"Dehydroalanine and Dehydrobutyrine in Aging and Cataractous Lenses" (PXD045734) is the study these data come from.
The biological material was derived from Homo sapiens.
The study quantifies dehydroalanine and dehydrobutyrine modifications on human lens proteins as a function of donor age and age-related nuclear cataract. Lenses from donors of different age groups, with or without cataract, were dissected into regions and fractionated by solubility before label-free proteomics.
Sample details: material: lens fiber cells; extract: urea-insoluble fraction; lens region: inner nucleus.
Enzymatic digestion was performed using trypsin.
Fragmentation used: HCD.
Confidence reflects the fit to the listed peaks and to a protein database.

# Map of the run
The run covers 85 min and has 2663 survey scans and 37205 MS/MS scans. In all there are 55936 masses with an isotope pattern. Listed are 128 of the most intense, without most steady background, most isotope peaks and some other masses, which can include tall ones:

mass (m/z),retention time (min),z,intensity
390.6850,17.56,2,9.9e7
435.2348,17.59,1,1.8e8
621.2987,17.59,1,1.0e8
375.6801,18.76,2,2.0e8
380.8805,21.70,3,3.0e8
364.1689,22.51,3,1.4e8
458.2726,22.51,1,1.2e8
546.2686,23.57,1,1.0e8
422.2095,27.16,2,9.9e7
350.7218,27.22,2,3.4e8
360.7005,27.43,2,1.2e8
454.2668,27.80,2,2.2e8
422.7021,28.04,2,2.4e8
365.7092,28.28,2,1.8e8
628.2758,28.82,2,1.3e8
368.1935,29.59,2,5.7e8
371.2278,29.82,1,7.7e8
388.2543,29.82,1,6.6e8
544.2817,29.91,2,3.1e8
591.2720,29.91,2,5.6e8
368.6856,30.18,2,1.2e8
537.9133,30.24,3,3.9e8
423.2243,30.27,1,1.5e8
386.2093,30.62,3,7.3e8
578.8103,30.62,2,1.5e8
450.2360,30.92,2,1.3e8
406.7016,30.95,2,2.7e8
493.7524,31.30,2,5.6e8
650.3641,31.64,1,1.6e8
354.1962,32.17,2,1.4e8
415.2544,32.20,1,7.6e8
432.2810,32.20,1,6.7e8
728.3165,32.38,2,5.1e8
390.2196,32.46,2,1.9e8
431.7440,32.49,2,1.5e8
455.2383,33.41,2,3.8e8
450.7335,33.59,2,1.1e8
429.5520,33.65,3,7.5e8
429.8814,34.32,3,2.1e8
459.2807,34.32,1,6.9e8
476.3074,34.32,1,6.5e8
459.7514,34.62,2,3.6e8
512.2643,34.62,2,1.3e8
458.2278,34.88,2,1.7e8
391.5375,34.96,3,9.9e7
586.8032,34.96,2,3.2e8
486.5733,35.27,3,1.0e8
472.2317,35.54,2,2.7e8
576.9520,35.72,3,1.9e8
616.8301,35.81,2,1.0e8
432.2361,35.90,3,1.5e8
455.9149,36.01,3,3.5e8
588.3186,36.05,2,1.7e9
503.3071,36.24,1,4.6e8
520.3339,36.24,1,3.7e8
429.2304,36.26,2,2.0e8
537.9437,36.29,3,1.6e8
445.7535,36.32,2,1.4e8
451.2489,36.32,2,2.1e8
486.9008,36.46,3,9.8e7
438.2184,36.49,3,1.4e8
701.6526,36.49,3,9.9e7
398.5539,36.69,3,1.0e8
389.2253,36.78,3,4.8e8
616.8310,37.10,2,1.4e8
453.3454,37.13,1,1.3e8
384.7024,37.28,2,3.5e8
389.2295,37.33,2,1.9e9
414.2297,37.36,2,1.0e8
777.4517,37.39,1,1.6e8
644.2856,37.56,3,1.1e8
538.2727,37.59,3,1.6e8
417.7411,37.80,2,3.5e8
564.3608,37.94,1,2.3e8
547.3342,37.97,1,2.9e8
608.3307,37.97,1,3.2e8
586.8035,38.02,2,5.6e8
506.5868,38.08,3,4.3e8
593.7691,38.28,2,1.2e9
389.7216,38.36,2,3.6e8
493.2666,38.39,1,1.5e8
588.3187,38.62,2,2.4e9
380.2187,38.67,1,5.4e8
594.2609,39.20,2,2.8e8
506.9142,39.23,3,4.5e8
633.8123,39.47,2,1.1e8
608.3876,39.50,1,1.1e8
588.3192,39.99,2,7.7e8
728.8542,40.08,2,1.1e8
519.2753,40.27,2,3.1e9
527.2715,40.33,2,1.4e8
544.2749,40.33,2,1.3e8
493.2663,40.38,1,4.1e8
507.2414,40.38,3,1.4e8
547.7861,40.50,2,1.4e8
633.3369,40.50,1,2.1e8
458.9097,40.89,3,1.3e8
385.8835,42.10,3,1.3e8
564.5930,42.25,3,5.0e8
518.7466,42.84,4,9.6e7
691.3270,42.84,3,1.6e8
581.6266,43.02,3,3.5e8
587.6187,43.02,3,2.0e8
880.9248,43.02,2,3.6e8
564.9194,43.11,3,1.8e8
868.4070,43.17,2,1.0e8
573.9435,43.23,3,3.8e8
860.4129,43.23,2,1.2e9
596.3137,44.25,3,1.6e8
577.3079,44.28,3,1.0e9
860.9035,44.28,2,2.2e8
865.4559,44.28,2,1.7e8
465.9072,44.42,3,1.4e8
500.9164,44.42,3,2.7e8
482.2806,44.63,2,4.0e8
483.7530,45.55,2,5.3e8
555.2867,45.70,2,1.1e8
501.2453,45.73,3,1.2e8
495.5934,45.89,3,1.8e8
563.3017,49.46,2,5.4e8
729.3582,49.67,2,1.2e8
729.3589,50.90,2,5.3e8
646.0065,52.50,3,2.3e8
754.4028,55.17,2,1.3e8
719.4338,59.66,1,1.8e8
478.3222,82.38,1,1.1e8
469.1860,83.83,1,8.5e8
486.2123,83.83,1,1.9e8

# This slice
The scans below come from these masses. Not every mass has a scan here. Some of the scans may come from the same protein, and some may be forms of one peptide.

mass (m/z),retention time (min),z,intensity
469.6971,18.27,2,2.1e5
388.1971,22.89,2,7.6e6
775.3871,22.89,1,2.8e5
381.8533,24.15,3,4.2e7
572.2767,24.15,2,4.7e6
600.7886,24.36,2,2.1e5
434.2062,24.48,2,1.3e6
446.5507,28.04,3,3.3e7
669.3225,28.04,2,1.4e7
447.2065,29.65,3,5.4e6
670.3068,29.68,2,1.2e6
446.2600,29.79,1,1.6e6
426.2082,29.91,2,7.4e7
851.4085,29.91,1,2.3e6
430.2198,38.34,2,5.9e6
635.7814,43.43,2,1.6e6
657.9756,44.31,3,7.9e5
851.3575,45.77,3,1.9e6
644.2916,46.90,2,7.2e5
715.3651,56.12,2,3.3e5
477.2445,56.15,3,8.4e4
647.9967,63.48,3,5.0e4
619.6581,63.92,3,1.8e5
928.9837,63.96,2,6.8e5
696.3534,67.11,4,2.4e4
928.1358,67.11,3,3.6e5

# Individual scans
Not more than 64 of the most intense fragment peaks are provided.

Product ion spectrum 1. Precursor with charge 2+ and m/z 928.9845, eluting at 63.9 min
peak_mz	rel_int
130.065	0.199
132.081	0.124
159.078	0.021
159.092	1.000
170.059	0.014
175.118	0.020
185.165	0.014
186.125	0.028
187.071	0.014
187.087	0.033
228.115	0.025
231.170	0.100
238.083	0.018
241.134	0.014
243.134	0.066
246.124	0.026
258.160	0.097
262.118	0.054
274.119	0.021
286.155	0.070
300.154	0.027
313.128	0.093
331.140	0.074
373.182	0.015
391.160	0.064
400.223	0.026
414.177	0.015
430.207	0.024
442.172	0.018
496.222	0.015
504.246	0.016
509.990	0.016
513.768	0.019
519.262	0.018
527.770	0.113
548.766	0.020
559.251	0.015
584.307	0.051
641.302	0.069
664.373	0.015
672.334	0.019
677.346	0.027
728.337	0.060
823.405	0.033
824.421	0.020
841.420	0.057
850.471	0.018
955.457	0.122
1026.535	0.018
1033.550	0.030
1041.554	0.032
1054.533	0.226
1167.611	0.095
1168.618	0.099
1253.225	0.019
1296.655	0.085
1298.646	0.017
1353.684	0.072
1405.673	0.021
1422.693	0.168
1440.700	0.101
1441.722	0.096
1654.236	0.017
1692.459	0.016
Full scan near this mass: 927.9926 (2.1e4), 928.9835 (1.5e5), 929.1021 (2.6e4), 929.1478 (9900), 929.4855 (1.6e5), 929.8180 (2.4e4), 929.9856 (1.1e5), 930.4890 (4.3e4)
Interpretation: FNEIHSLNVLEGSWVL, probability 99%
Assigned peaks: imm. W 159.092, b9 1054.533, b13-H2O 1422.693, b8 955.457, b9++ 527.770, b13 1440.700, y2 231.170, b10 M+1 1168.618, internal WV-CO 258.160, b10 1167.611, internal GSW-H2O 313.128, b11 1296.655, internal GSW 331.140, b12 1353.684, internal WV 286.155, b5 641.302, internal EI 243.134, b3 391.160, b6 728.337, b7 841.420, b2 262.118, b10++ 584.307, b7-H2O 823.405, internal LEG 300.154, b12++ 677.346, internal SW-CO 246.124, internal GSWV 430.207, internal SW 274.119, y6-H2O 672.334, a9 1026.535, b9-NH3++ 519.262, b4 504.246, internal EG 187.071

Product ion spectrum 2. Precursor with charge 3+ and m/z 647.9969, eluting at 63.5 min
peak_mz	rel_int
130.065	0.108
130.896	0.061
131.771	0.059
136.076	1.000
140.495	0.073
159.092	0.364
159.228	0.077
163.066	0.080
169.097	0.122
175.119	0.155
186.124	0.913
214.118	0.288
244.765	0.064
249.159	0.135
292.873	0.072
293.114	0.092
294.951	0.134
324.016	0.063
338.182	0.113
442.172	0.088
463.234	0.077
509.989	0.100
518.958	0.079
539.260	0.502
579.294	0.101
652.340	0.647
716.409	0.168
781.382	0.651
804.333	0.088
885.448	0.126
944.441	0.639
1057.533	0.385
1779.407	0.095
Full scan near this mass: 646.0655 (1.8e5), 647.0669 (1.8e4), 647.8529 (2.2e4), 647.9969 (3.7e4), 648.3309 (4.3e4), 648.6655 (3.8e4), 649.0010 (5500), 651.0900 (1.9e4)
Interpretation: NVLEGSWVLYELSNYR, probability 99%
Assigned peaks: imm. Y 136.076, a2 186.124, y6 781.382, y5 652.340, y7 944.441, y4 539.260, y8 1057.533, imm. W 159.092, b2 214.118, y1 175.119, b8 885.448, y2 338.182, internal YE 293.114

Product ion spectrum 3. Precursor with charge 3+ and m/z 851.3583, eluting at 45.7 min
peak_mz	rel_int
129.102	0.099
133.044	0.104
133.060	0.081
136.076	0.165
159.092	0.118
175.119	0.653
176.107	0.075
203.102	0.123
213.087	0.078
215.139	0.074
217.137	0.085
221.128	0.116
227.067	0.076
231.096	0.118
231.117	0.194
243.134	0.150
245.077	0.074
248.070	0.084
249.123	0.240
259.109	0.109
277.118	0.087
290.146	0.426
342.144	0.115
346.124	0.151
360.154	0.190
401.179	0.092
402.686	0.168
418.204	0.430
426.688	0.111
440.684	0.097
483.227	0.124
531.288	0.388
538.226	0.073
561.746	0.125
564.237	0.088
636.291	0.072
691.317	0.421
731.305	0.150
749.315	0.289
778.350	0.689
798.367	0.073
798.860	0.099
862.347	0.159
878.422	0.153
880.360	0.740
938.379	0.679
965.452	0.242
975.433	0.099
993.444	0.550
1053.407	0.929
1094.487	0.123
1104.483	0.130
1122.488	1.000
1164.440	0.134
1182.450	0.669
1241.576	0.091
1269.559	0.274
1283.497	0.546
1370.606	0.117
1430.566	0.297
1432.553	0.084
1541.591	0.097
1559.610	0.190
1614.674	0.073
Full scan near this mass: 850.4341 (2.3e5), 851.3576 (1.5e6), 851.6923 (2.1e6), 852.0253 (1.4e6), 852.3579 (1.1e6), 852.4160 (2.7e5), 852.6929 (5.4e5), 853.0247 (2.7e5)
Interpretation: EDYRGQMIEFTEDC(cam)SC(cam)LQDR, probability 99%
Assigned peaks: b9 1122.488, y8 1053.407, b7 880.360, y6 778.350, y7 938.379, y9 1182.450, y1 175.119, b8 993.444, y10 1283.497, y3 418.204, y2 290.146, y5 691.317, y4 531.288, y11 1430.566, b6 749.315, b10 1269.559, a8 965.452, internal FT 249.123, y12 1559.610, imm. Y 136.076, b7-H2O 862.347, internal TED 346.124, internal IE 243.134, b6-H2O 731.305, y9-H2O 1164.440, b9-H2O 1104.483, b9++ 561.746, a9 1094.487, internal TE-CO 203.102, internal TE 231.096, b11 1370.606, internal FT-CO 221.128, internal EF-H2O 259.109, imm. C(cam) 133.044, b8-H2O 975.433, b7++ 440.684, y12-H2O 1541.591, y3-NH3 401.179, b4 564.237, internal EF 277.118, internal C(cam)S 248.070, internal TE-H2O 213.087, b2-H2O 227.067, b2 245.077, internal IE-CO 215.139, b13 1614.674

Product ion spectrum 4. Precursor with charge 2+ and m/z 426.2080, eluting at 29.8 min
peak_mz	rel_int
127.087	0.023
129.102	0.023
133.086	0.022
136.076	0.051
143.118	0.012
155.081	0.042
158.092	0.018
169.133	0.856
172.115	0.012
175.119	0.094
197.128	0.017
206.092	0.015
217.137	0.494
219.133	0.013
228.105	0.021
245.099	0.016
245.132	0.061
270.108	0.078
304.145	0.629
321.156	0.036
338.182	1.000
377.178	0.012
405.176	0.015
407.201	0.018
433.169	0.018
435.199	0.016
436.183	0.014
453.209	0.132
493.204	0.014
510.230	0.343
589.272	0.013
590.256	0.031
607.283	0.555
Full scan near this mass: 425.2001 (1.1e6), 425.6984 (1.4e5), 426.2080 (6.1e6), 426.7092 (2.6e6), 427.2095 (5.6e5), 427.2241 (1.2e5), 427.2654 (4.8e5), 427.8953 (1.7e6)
Interpretation: LMPGDYR, probability 99%
Assigned peaks: y2 338.182, y5++ 304.145, y5 607.283, a2 217.137, y4 510.230, y3 453.209, y1 175.119, internal PGD 270.108, b2 245.132, imm. Y 136.076, internal PG 155.081, y2-NH3 321.156, y5-NH3 590.256, internal PG-CO 127.087, y1-NH3 158.092, internal PGDY 433.169, y3-H2O 435.199, y4-NH3 493.204, y3-NH3 436.183, y5-H2O 589.272

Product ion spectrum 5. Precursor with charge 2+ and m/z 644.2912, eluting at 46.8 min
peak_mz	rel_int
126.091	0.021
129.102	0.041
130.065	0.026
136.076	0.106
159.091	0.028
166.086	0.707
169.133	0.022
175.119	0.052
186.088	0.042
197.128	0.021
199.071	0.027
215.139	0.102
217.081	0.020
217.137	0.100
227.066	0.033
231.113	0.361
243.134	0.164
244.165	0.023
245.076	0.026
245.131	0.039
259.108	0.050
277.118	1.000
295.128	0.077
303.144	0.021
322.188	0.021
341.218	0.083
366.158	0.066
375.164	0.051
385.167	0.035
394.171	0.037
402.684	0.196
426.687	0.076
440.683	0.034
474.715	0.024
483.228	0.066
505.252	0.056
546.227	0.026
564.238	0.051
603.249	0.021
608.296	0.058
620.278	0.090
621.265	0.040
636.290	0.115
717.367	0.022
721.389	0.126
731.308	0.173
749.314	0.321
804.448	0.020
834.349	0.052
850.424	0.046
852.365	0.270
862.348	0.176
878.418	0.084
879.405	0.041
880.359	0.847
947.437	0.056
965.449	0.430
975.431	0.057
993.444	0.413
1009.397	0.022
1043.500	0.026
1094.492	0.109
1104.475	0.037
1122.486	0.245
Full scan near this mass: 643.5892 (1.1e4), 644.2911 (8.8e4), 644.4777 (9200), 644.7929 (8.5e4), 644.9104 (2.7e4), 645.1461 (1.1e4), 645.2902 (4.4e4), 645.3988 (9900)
Relative to scan 3, this peptide measures about 1264.49 Da lighter. Shared peaks include that scan's b2, b4, b6, b7, b7++, b8 and b9. Moved by the same mass: scan 3's y11 to 166.086 (y1 here), y12 to 295.128 (y2 here).
Interpretation: EDYRGQMIEF, probability 99%
Assigned peaks: y2-H2O 277.118, b7 880.359, y1 166.086, a8 965.449, b8 993.444, b6 749.314, a7 852.365, b9 1122.486, b7-H2O 862.348, b6-H2O 731.308, internal IE 243.134, a9 1094.492, imm. Y 136.076, internal IE-CO 215.139, internal MI-CO 217.137, y2 295.128, b6-H2O++ 366.158, b8-H2O 975.431, internal YRGQ 505.252, b6++ 375.164, b4 564.238, internal GQ 186.088, b5 621.265, internal MI 245.131, b9-H2O 1104.475, b7++ 440.683, b2-H2O 227.066, y8 1043.500, b4-H2O 546.227, b2 245.076, b5-H2O 603.249, a2 217.081

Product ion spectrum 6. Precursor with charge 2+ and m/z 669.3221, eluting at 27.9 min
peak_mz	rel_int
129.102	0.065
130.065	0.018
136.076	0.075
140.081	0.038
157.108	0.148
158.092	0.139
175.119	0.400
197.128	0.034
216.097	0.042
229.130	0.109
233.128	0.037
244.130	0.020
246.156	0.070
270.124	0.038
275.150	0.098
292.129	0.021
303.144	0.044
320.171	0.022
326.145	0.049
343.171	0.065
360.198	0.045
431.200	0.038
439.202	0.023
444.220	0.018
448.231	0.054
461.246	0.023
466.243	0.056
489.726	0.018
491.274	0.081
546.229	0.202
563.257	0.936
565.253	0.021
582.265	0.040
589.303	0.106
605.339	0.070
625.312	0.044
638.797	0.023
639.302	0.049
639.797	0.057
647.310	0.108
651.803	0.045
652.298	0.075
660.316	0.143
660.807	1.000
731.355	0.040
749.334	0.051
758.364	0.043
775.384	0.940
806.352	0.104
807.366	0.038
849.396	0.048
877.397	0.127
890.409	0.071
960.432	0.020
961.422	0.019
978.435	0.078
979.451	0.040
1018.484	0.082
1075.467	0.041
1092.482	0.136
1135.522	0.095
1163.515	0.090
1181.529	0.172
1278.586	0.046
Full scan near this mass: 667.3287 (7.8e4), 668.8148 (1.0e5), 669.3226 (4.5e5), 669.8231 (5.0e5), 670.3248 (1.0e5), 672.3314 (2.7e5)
Interpretation: RYQDWGATNAR, probability 99%
Assigned peaks: precursor-NH3++ 660.807, y7 775.384, b4 563.257, y1 175.119, b4-NH3 546.229, y10 1181.529, y1-H2O 157.108, precursor-H2O++ 660.316, y1-NH3 158.092, b9 1092.482, b7 877.397, y2-NH3 229.130, y6 589.303, b6 806.352, a10 1135.522, b10 1163.515, b8 978.435, imm. Y 136.076, y8 890.409, y2 246.156, y3-NH3 343.171, b3 448.231, b5 749.334, a7 849.396, y3 360.198, b2-NH3 303.144, y7-NH3 758.364, internal TN 216.097, b9-NH3 1075.467, b10++ 582.265, b3-NH3 431.200, b7++ 439.202, y4 461.246, b2 320.171, internal YQ 292.129, b8-H2O 960.432, b8-NH3 961.422, y4-NH3 444.220, b8++ 489.726

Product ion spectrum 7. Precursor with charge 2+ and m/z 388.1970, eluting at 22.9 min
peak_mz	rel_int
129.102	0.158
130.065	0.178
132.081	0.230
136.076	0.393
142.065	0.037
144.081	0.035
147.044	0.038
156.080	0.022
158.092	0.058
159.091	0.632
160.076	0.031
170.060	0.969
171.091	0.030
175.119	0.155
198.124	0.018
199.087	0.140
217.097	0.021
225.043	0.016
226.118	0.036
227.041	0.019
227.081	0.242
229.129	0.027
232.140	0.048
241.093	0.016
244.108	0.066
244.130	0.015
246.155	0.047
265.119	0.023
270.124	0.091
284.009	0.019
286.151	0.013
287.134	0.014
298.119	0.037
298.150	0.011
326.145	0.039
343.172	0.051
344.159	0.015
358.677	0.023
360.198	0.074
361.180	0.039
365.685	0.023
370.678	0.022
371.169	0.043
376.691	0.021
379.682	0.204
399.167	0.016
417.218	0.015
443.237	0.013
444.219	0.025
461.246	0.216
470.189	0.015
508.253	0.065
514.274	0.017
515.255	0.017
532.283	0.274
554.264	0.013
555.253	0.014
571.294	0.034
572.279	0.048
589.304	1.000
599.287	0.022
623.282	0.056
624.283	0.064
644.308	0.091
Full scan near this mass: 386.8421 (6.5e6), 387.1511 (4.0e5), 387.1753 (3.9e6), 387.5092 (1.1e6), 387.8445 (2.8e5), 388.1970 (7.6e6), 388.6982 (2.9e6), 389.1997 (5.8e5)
Relative to scan 6, the neutral mass is about 562.25 Da lighter. Shared peaks include that scan's y1, y2, y3, y4 and y6. Shifted by that mass: scan 6's b6 to 244.108 (b2 here).
Interpretation: WGATNAR, probability 99%
Assigned peaks: y6 589.304, imm. W 159.091, y5 532.283, y4 461.246, precursor-NH3++ 379.682, y1 175.119, y3 360.198, b2 244.108, y1-NH3 158.092, y3-NH3 343.172, y6-NH3 572.279, y2 246.155, y6-H2O 571.294, y2-NH3 229.129, y4-NH3 444.219, y5-H2O 514.274, y5-NH3 515.255, internal ATN 287.134, y6-H2O++ 286.151, y4-H2O 443.237

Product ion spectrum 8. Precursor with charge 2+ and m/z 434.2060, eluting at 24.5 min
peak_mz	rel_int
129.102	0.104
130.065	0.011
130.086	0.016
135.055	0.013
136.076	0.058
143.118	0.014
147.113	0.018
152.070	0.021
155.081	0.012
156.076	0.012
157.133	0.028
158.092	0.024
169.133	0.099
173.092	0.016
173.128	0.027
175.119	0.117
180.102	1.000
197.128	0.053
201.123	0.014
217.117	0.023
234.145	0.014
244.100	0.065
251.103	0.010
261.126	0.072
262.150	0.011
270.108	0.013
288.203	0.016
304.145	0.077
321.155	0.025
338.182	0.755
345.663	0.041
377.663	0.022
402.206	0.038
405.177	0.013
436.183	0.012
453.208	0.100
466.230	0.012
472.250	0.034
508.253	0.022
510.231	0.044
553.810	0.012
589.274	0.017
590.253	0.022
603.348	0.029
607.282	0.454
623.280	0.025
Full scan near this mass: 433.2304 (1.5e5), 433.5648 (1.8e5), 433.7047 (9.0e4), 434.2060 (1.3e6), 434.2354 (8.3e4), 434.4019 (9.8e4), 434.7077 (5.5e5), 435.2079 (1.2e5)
Against scan 4, the neutral mass is about 16.00 Da heavier. Recurring here: that scan's y1, y2, y3, y4, y5 and y5++. Shifted by that mass: scan 4's b2 to 261.126.
Interpretation: LM(ox)PGDYR, probability 99%
Assigned peaks: y2 338.182, y5 607.282, y1 175.119, y3 453.208, y5++ 304.145, b2 261.126, imm. Y 136.076, b2-CH4SO 197.128, y4 510.231, y6-CH4SO++ 345.663, precursor-CH4SO++ 402.206, y2-NH3 321.155, y1-NH3 158.092, y6++ 377.663, y5-NH3 590.253, y5-H2O 589.274, internal PGD 270.108, y3-NH3 436.183, internal PG 155.081, b5-CH4SO 466.230

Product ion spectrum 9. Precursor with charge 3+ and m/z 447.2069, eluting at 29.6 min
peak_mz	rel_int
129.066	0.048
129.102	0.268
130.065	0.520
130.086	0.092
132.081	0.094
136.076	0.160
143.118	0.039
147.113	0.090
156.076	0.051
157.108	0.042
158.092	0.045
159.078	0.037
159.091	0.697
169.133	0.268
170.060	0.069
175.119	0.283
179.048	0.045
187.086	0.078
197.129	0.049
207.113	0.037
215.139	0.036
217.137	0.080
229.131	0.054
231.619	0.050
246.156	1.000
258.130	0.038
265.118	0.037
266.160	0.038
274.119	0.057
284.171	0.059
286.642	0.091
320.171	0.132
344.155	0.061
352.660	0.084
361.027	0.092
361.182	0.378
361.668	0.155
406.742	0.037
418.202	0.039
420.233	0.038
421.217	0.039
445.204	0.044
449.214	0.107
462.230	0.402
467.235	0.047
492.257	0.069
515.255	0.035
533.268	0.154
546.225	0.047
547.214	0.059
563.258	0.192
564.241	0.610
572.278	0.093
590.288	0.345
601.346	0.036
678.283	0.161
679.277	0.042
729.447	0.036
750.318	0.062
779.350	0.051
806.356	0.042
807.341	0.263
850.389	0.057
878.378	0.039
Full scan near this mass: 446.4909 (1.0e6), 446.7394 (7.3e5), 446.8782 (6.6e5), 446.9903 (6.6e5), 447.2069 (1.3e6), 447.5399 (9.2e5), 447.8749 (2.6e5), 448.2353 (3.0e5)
Relative to scan 6, this peptide measures about 1.97 Da heavier. The peaks in common include that scan's b2, y1 and y2.
Interpretation: RYQ(deam)DWGATN(deam)AR, probability 99%
Assigned peaks: y2 246.156, imm. W 159.091, b4 564.241, y4 462.230, y3 361.182, y6 590.288, y1 175.119, b6 807.341, imm. Y 136.076, y5 533.268, b2 320.171, b3 449.214, y6-H2O 572.278, y6-H2O++ 286.642, b5 750.318, y3-NH3 344.155, b4-NH3 547.214, a7 850.389, y2-NH3 229.131, a6 779.350, y4++ 231.619, internal GA 129.066, b4-H2O 546.225, y1-NH3 158.092, y4-NH3 445.204, y1-H2O 157.108, b7 878.378, a3 421.217, y5-H2O++ 258.130, y5-H2O 515.255

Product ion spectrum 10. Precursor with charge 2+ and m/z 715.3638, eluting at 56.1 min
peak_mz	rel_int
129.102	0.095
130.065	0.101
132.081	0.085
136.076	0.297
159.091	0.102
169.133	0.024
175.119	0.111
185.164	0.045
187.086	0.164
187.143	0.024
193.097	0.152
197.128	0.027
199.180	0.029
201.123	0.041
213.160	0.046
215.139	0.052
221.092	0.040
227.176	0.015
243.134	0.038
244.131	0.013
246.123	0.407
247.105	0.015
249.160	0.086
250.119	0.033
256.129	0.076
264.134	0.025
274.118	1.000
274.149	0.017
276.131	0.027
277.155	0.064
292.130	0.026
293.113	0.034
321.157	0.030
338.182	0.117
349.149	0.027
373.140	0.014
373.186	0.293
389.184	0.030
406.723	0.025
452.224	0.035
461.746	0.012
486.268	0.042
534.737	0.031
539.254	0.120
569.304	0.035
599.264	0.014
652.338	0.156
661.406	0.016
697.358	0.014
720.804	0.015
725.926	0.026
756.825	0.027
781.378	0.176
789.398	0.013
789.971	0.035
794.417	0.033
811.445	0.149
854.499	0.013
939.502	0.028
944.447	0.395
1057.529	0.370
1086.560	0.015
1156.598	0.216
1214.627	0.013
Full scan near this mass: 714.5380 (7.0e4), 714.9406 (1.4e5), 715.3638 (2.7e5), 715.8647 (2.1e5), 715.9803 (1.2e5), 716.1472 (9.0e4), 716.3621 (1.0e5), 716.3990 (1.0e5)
Relative to scan 2, the neutral mass is about 512.26 Da lighter. The peaks in common include scan 2's y1, y2, y4, y5, y6, y7 and y8. Shifted by that mass: scan 2's b8 to 373.186 (b3 here).
Interpretation: SWVLYELSNYR, probability 99%
Assigned peaks: b2 274.118, a2 246.123, y7 944.447, y8 1057.529, imm. Y 136.076, b3 373.186, y9 1156.598, y6 781.378, y5 652.338, y4 539.254, y2 338.182, y1 175.119, imm. W 159.091, internal LY-CO 249.160, internal LY 277.155, internal EL-CO 215.139, internal VL 213.160, internal VL-CO 185.164, b4 486.268, internal LS 201.123, internal EL 243.134, y3 452.224, internal YE 293.113, y2-NH3 321.157

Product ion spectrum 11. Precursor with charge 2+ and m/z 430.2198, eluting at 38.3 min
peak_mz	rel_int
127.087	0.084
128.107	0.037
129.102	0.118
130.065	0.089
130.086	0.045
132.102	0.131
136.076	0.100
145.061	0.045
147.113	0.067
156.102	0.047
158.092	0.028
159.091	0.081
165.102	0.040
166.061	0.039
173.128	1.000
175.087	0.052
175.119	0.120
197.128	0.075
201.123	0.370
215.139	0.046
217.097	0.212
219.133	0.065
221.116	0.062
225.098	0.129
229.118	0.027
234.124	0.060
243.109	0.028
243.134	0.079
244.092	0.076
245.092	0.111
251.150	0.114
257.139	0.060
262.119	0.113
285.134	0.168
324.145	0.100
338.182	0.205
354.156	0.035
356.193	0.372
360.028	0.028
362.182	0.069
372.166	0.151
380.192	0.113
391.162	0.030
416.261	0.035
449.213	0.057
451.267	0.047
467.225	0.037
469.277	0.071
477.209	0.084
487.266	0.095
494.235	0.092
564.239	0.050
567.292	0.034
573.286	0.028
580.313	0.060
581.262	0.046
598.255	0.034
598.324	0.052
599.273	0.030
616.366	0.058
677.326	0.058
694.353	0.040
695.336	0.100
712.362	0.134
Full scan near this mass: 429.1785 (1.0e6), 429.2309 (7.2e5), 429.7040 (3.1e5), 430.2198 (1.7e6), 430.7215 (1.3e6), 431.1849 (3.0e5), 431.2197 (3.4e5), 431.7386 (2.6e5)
Interpretation: FNEIHSL, probability 99%
Assigned peaks: y3 356.193, y2-H2O 201.123, y3-H2O 338.182, y6 712.362, y1 132.102, internal EIH 380.192, b2 262.119, b2-NH3 245.092, y6-NH3 695.336, internal NEIH 494.235, y4 469.277, internal EIH-H2O 362.182, y2 219.133, a2 234.124, y5-H2O 580.313, y5 598.324, y4-H2O 451.267, y6-H2O 694.353, internal EIHS 467.225, b3 391.162

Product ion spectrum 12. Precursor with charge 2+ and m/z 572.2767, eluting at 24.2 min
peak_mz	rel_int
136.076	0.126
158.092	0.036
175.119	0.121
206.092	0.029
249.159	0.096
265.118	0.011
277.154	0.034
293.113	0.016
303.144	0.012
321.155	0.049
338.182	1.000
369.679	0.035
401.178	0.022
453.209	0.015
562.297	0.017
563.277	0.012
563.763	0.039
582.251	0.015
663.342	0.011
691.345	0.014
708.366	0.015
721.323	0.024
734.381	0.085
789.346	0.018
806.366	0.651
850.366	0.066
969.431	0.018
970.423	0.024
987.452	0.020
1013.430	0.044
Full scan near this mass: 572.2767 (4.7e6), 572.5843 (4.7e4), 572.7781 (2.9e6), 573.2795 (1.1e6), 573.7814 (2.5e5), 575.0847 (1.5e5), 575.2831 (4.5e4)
Interpretation: LYEREDYR, probability 99%
Assigned peaks: y2 338.182, b6 806.366, imm. Y 136.076, y1 175.119, a2 249.159, y6-NH3 850.366, y2-NH3 321.155, y7-NH3 1013.430, precursor-NH3++ 563.763, y1-NH3 158.092, y5++ 369.679, b2 277.154, y5-NH3 721.323, internal RED 401.178, b7 969.431, b6-NH3 789.346, b4 562.297, internal YE 293.113, y3 453.209, y4 582.251, b5 691.345, internal YE-CO 265.118, a5 663.342

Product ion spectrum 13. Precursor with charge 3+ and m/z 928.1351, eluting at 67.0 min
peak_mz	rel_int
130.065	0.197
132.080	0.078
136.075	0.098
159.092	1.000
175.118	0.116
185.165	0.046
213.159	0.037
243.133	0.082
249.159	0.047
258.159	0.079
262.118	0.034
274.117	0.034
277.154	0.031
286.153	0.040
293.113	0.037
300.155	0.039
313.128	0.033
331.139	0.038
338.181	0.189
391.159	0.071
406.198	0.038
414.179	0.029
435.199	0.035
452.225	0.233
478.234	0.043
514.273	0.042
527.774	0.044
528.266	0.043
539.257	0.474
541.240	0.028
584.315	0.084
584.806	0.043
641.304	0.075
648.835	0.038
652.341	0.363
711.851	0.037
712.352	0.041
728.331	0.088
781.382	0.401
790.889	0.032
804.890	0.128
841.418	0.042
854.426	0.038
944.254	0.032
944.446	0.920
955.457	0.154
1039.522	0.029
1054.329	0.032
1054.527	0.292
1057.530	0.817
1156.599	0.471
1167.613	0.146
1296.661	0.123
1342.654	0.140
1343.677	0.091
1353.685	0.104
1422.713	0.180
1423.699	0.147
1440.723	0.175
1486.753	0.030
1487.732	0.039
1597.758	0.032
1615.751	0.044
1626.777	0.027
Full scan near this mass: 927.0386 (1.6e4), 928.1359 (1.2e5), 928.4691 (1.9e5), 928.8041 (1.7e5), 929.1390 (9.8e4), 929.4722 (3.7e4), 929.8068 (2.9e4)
Compared with scan 2, the neutral mass is about 840.41 Da heavier. Shared peaks include scan 2's y1, y2, y4, y5, y6, y7 and y8. Moved by the same mass: scan 2's b2 to 1054.527 (b9 here).
Interpretation: FNEIHSLNVLEGSWVLYELSNYR, probability 99%
Assigned peaks: imm. W 159.092, y7 944.446, y8 1057.530, y4 539.257, y9 1156.599, y6 781.382, y5 652.341, b9 1054.527, y3 452.225, y2 338.181, b13-H2O 1422.713, b13 1440.723, b8 955.457, b13-NH3 1423.699, b10 1167.613, b14-H2O++ 804.890, b11 1296.661, y1 175.118, b12 1353.685, imm. Y 136.075, b6 728.331, b10++ 584.315, internal EI 243.133, internal WV-CO 258.159, b5 641.304, b3 391.159, internal LY-CO 249.159, internal VL-CO 185.165, b9++ 527.774, y13 1615.751, b8++ 478.234, b7 841.418, b13-NH3++ 712.352, internal WV 286.153, internal LEG 300.155, b15-H2O++ 854.426, internal LYE 406.198, b11++ 648.835, internal GSW 331.139, internal YE 293.113, b13-H2O++ 711.851, internal VL 213.159, y3-NH3 435.199, internal SW 274.117, b2 262.118, internal GSW-H2O 313.128, y13-H2O 1597.758, internal LY 277.154, y8-H2O 1039.522, b14 1626.777

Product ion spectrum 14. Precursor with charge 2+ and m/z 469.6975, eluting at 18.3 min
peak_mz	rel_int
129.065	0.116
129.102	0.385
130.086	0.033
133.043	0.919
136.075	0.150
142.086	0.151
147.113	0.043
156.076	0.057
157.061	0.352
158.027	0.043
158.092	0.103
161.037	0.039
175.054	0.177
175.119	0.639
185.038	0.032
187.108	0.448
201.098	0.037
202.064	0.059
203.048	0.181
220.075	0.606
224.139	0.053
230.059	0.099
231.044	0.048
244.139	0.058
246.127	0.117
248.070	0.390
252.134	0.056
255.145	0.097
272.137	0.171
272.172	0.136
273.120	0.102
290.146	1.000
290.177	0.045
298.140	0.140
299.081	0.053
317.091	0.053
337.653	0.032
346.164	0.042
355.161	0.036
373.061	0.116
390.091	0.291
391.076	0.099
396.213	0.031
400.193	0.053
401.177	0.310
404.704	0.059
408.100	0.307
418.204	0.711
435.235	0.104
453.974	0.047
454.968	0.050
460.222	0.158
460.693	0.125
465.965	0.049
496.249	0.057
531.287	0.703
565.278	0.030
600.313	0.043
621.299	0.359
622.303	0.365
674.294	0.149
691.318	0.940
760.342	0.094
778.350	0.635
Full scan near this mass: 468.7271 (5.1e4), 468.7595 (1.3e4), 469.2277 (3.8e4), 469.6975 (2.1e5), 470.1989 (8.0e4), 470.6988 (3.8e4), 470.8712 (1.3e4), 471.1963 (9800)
Against scan 3, this peptide measures about 1613.67 Da lighter. Recurring here: that scan's y1, y2, y3, y4, y5 and y6.
Interpretation: C(cam)SC(cam)LQDR, probability 99%
Assigned peaks: y2 290.146, y5 691.318, a1 133.043, y3 418.204, y4 531.287, y1 175.119, y6 778.350, a2 220.075, b2 248.070, y3-NH3 401.177, b3 408.100, b3-H2O 390.091, y2-H2O 272.137, y5-NH3 674.294, precursor-H2O++ 460.693, y1-NH3 158.092, y2-NH3 273.120, b2-H2O 230.059, y6-H2O 760.342, y3-H2O 400.193, y5++ 346.164, y5-NH3++ 337.653

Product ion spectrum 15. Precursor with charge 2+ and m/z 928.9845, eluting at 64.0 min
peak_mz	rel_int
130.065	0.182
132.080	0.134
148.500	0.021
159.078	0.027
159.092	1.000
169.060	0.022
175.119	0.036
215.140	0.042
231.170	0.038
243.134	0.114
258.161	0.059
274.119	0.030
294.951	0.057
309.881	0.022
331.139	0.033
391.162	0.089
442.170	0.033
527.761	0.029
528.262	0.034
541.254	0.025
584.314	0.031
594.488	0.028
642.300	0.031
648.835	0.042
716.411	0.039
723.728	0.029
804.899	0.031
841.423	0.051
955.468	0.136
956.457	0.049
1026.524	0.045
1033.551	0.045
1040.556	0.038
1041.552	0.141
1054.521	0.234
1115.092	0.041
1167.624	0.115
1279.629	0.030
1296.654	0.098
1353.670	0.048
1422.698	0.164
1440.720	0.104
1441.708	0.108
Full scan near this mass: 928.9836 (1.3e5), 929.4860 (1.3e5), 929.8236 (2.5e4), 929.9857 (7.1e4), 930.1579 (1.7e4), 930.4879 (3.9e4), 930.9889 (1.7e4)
Same precursor as scan 1 and at about the same time. Recurring here: scan 1's b9, b9++, b10, b10++, b11, b12, b13 and y2.
Interpretation: FNEIHSLNVLEGSWVL, probability 99%
Assigned peaks: imm. W 159.092, b9 1054.521, b13-H2O 1422.698, b8 955.468, b10 1167.624, internal EI 243.134, b13 1440.720, b11 1296.654, b3 391.162, b7 841.423, b12 1353.670, b11++ 648.835, internal EI-CO 215.140, y2 231.170, b9++ M+1 528.262, internal GSW 331.139, b14-H2O++ 804.899, b10++ 584.314, b11-NH3 1279.629, internal SW 274.119, b9++ 527.761

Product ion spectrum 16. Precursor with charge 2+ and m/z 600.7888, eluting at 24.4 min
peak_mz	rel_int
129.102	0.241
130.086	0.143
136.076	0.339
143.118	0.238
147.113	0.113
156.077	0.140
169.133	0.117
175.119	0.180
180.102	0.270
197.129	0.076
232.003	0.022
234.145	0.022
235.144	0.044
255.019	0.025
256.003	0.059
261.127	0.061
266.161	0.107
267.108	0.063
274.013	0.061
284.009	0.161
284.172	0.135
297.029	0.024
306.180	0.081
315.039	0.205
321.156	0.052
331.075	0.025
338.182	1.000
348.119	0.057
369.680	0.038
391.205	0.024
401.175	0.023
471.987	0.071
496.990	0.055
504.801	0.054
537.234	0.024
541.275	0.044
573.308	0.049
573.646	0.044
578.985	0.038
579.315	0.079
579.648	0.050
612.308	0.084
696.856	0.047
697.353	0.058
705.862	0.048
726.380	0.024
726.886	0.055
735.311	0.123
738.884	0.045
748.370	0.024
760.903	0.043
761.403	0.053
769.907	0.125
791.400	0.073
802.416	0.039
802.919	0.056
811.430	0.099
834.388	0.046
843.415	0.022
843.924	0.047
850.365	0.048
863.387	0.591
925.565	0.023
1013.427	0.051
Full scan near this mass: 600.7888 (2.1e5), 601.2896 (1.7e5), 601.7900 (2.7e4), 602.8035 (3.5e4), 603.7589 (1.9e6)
Compared with scan 12, this peptide measures about 57.02 Da heavier. The peaks in common include scan 12's y1, y2 and y5++. Shifted by that mass: scan 12's b6 to 863.387.
Interpretation: (cam)-LYEREDYR, probability 70%
Assigned peaks: y2 338.182, b6 863.387, imm. Y 136.076, a1 143.118, y1 175.119, a2 306.180, y2-NH3 321.156, y7-NH3 1013.427, y6-NH3 850.365, y5++ 369.680, internal RED 401.175

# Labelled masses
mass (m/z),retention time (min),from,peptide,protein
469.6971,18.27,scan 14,C(cam)SC(cam)LQDR,CRYGD
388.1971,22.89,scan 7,WGATNAR,CRYGD
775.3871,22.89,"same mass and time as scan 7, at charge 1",WGATNAR,CRYGD
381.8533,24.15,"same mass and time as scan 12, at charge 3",LYEREDYR,CRYGD
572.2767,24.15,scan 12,LYEREDYR,CRYGD
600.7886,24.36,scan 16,(cam)-LYEREDYR (uncertain),"CRYGD, if the peptide is right"
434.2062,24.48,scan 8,LM(ox)PGDYR,CRYGD
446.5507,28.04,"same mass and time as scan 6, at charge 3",RYQDWGATNAR,CRYGD
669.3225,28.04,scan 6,RYQDWGATNAR,CRYGD
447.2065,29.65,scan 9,RYQ(deam)DWGATN(deam)AR,CRYGD
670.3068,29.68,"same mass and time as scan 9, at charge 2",RYQ(deam)DWGATN(deam)AR,CRYGD
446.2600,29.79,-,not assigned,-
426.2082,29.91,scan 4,LMPGDYR,CRYGD
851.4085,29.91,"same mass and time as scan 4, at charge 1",LMPGDYR,CRYGD
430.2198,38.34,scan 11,FNEIHSL,CRYGD
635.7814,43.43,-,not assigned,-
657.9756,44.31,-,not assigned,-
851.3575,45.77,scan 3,EDYRGQMIEFTEDC(cam)SC(cam)LQDR,CRYGD
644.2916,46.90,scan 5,EDYRGQMIEF,CRYGD
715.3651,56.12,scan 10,SWVLYELSNYR,CRYGD
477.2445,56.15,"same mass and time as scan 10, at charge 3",SWVLYELSNYR,CRYGD
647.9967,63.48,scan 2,NVLEGSWVLYELSNYR,CRYGD
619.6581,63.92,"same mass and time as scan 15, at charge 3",FNEIHSLNVLEGSWVL,CRYGD
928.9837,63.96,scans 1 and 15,FNEIHSLNVLEGSWVL,CRYGD
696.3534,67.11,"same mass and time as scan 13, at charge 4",FNEIHSLNVLEGSWVLYELSNYR,CRYGD
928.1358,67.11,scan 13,FNEIHSLNVLEGSWVLYELSNYR,CRYGD

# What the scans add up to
- Scans 1, 2, 3, 4, 5, 6, 7, 8, 9, 10, 11, 12, 13, 14 and 15: 12 peptides of Gamma-crystallin D (CRYGD, P07320). These scans cover residues 92-115, 118-140 and 146-163 of its 174 residues. Scan 16 may belong here too.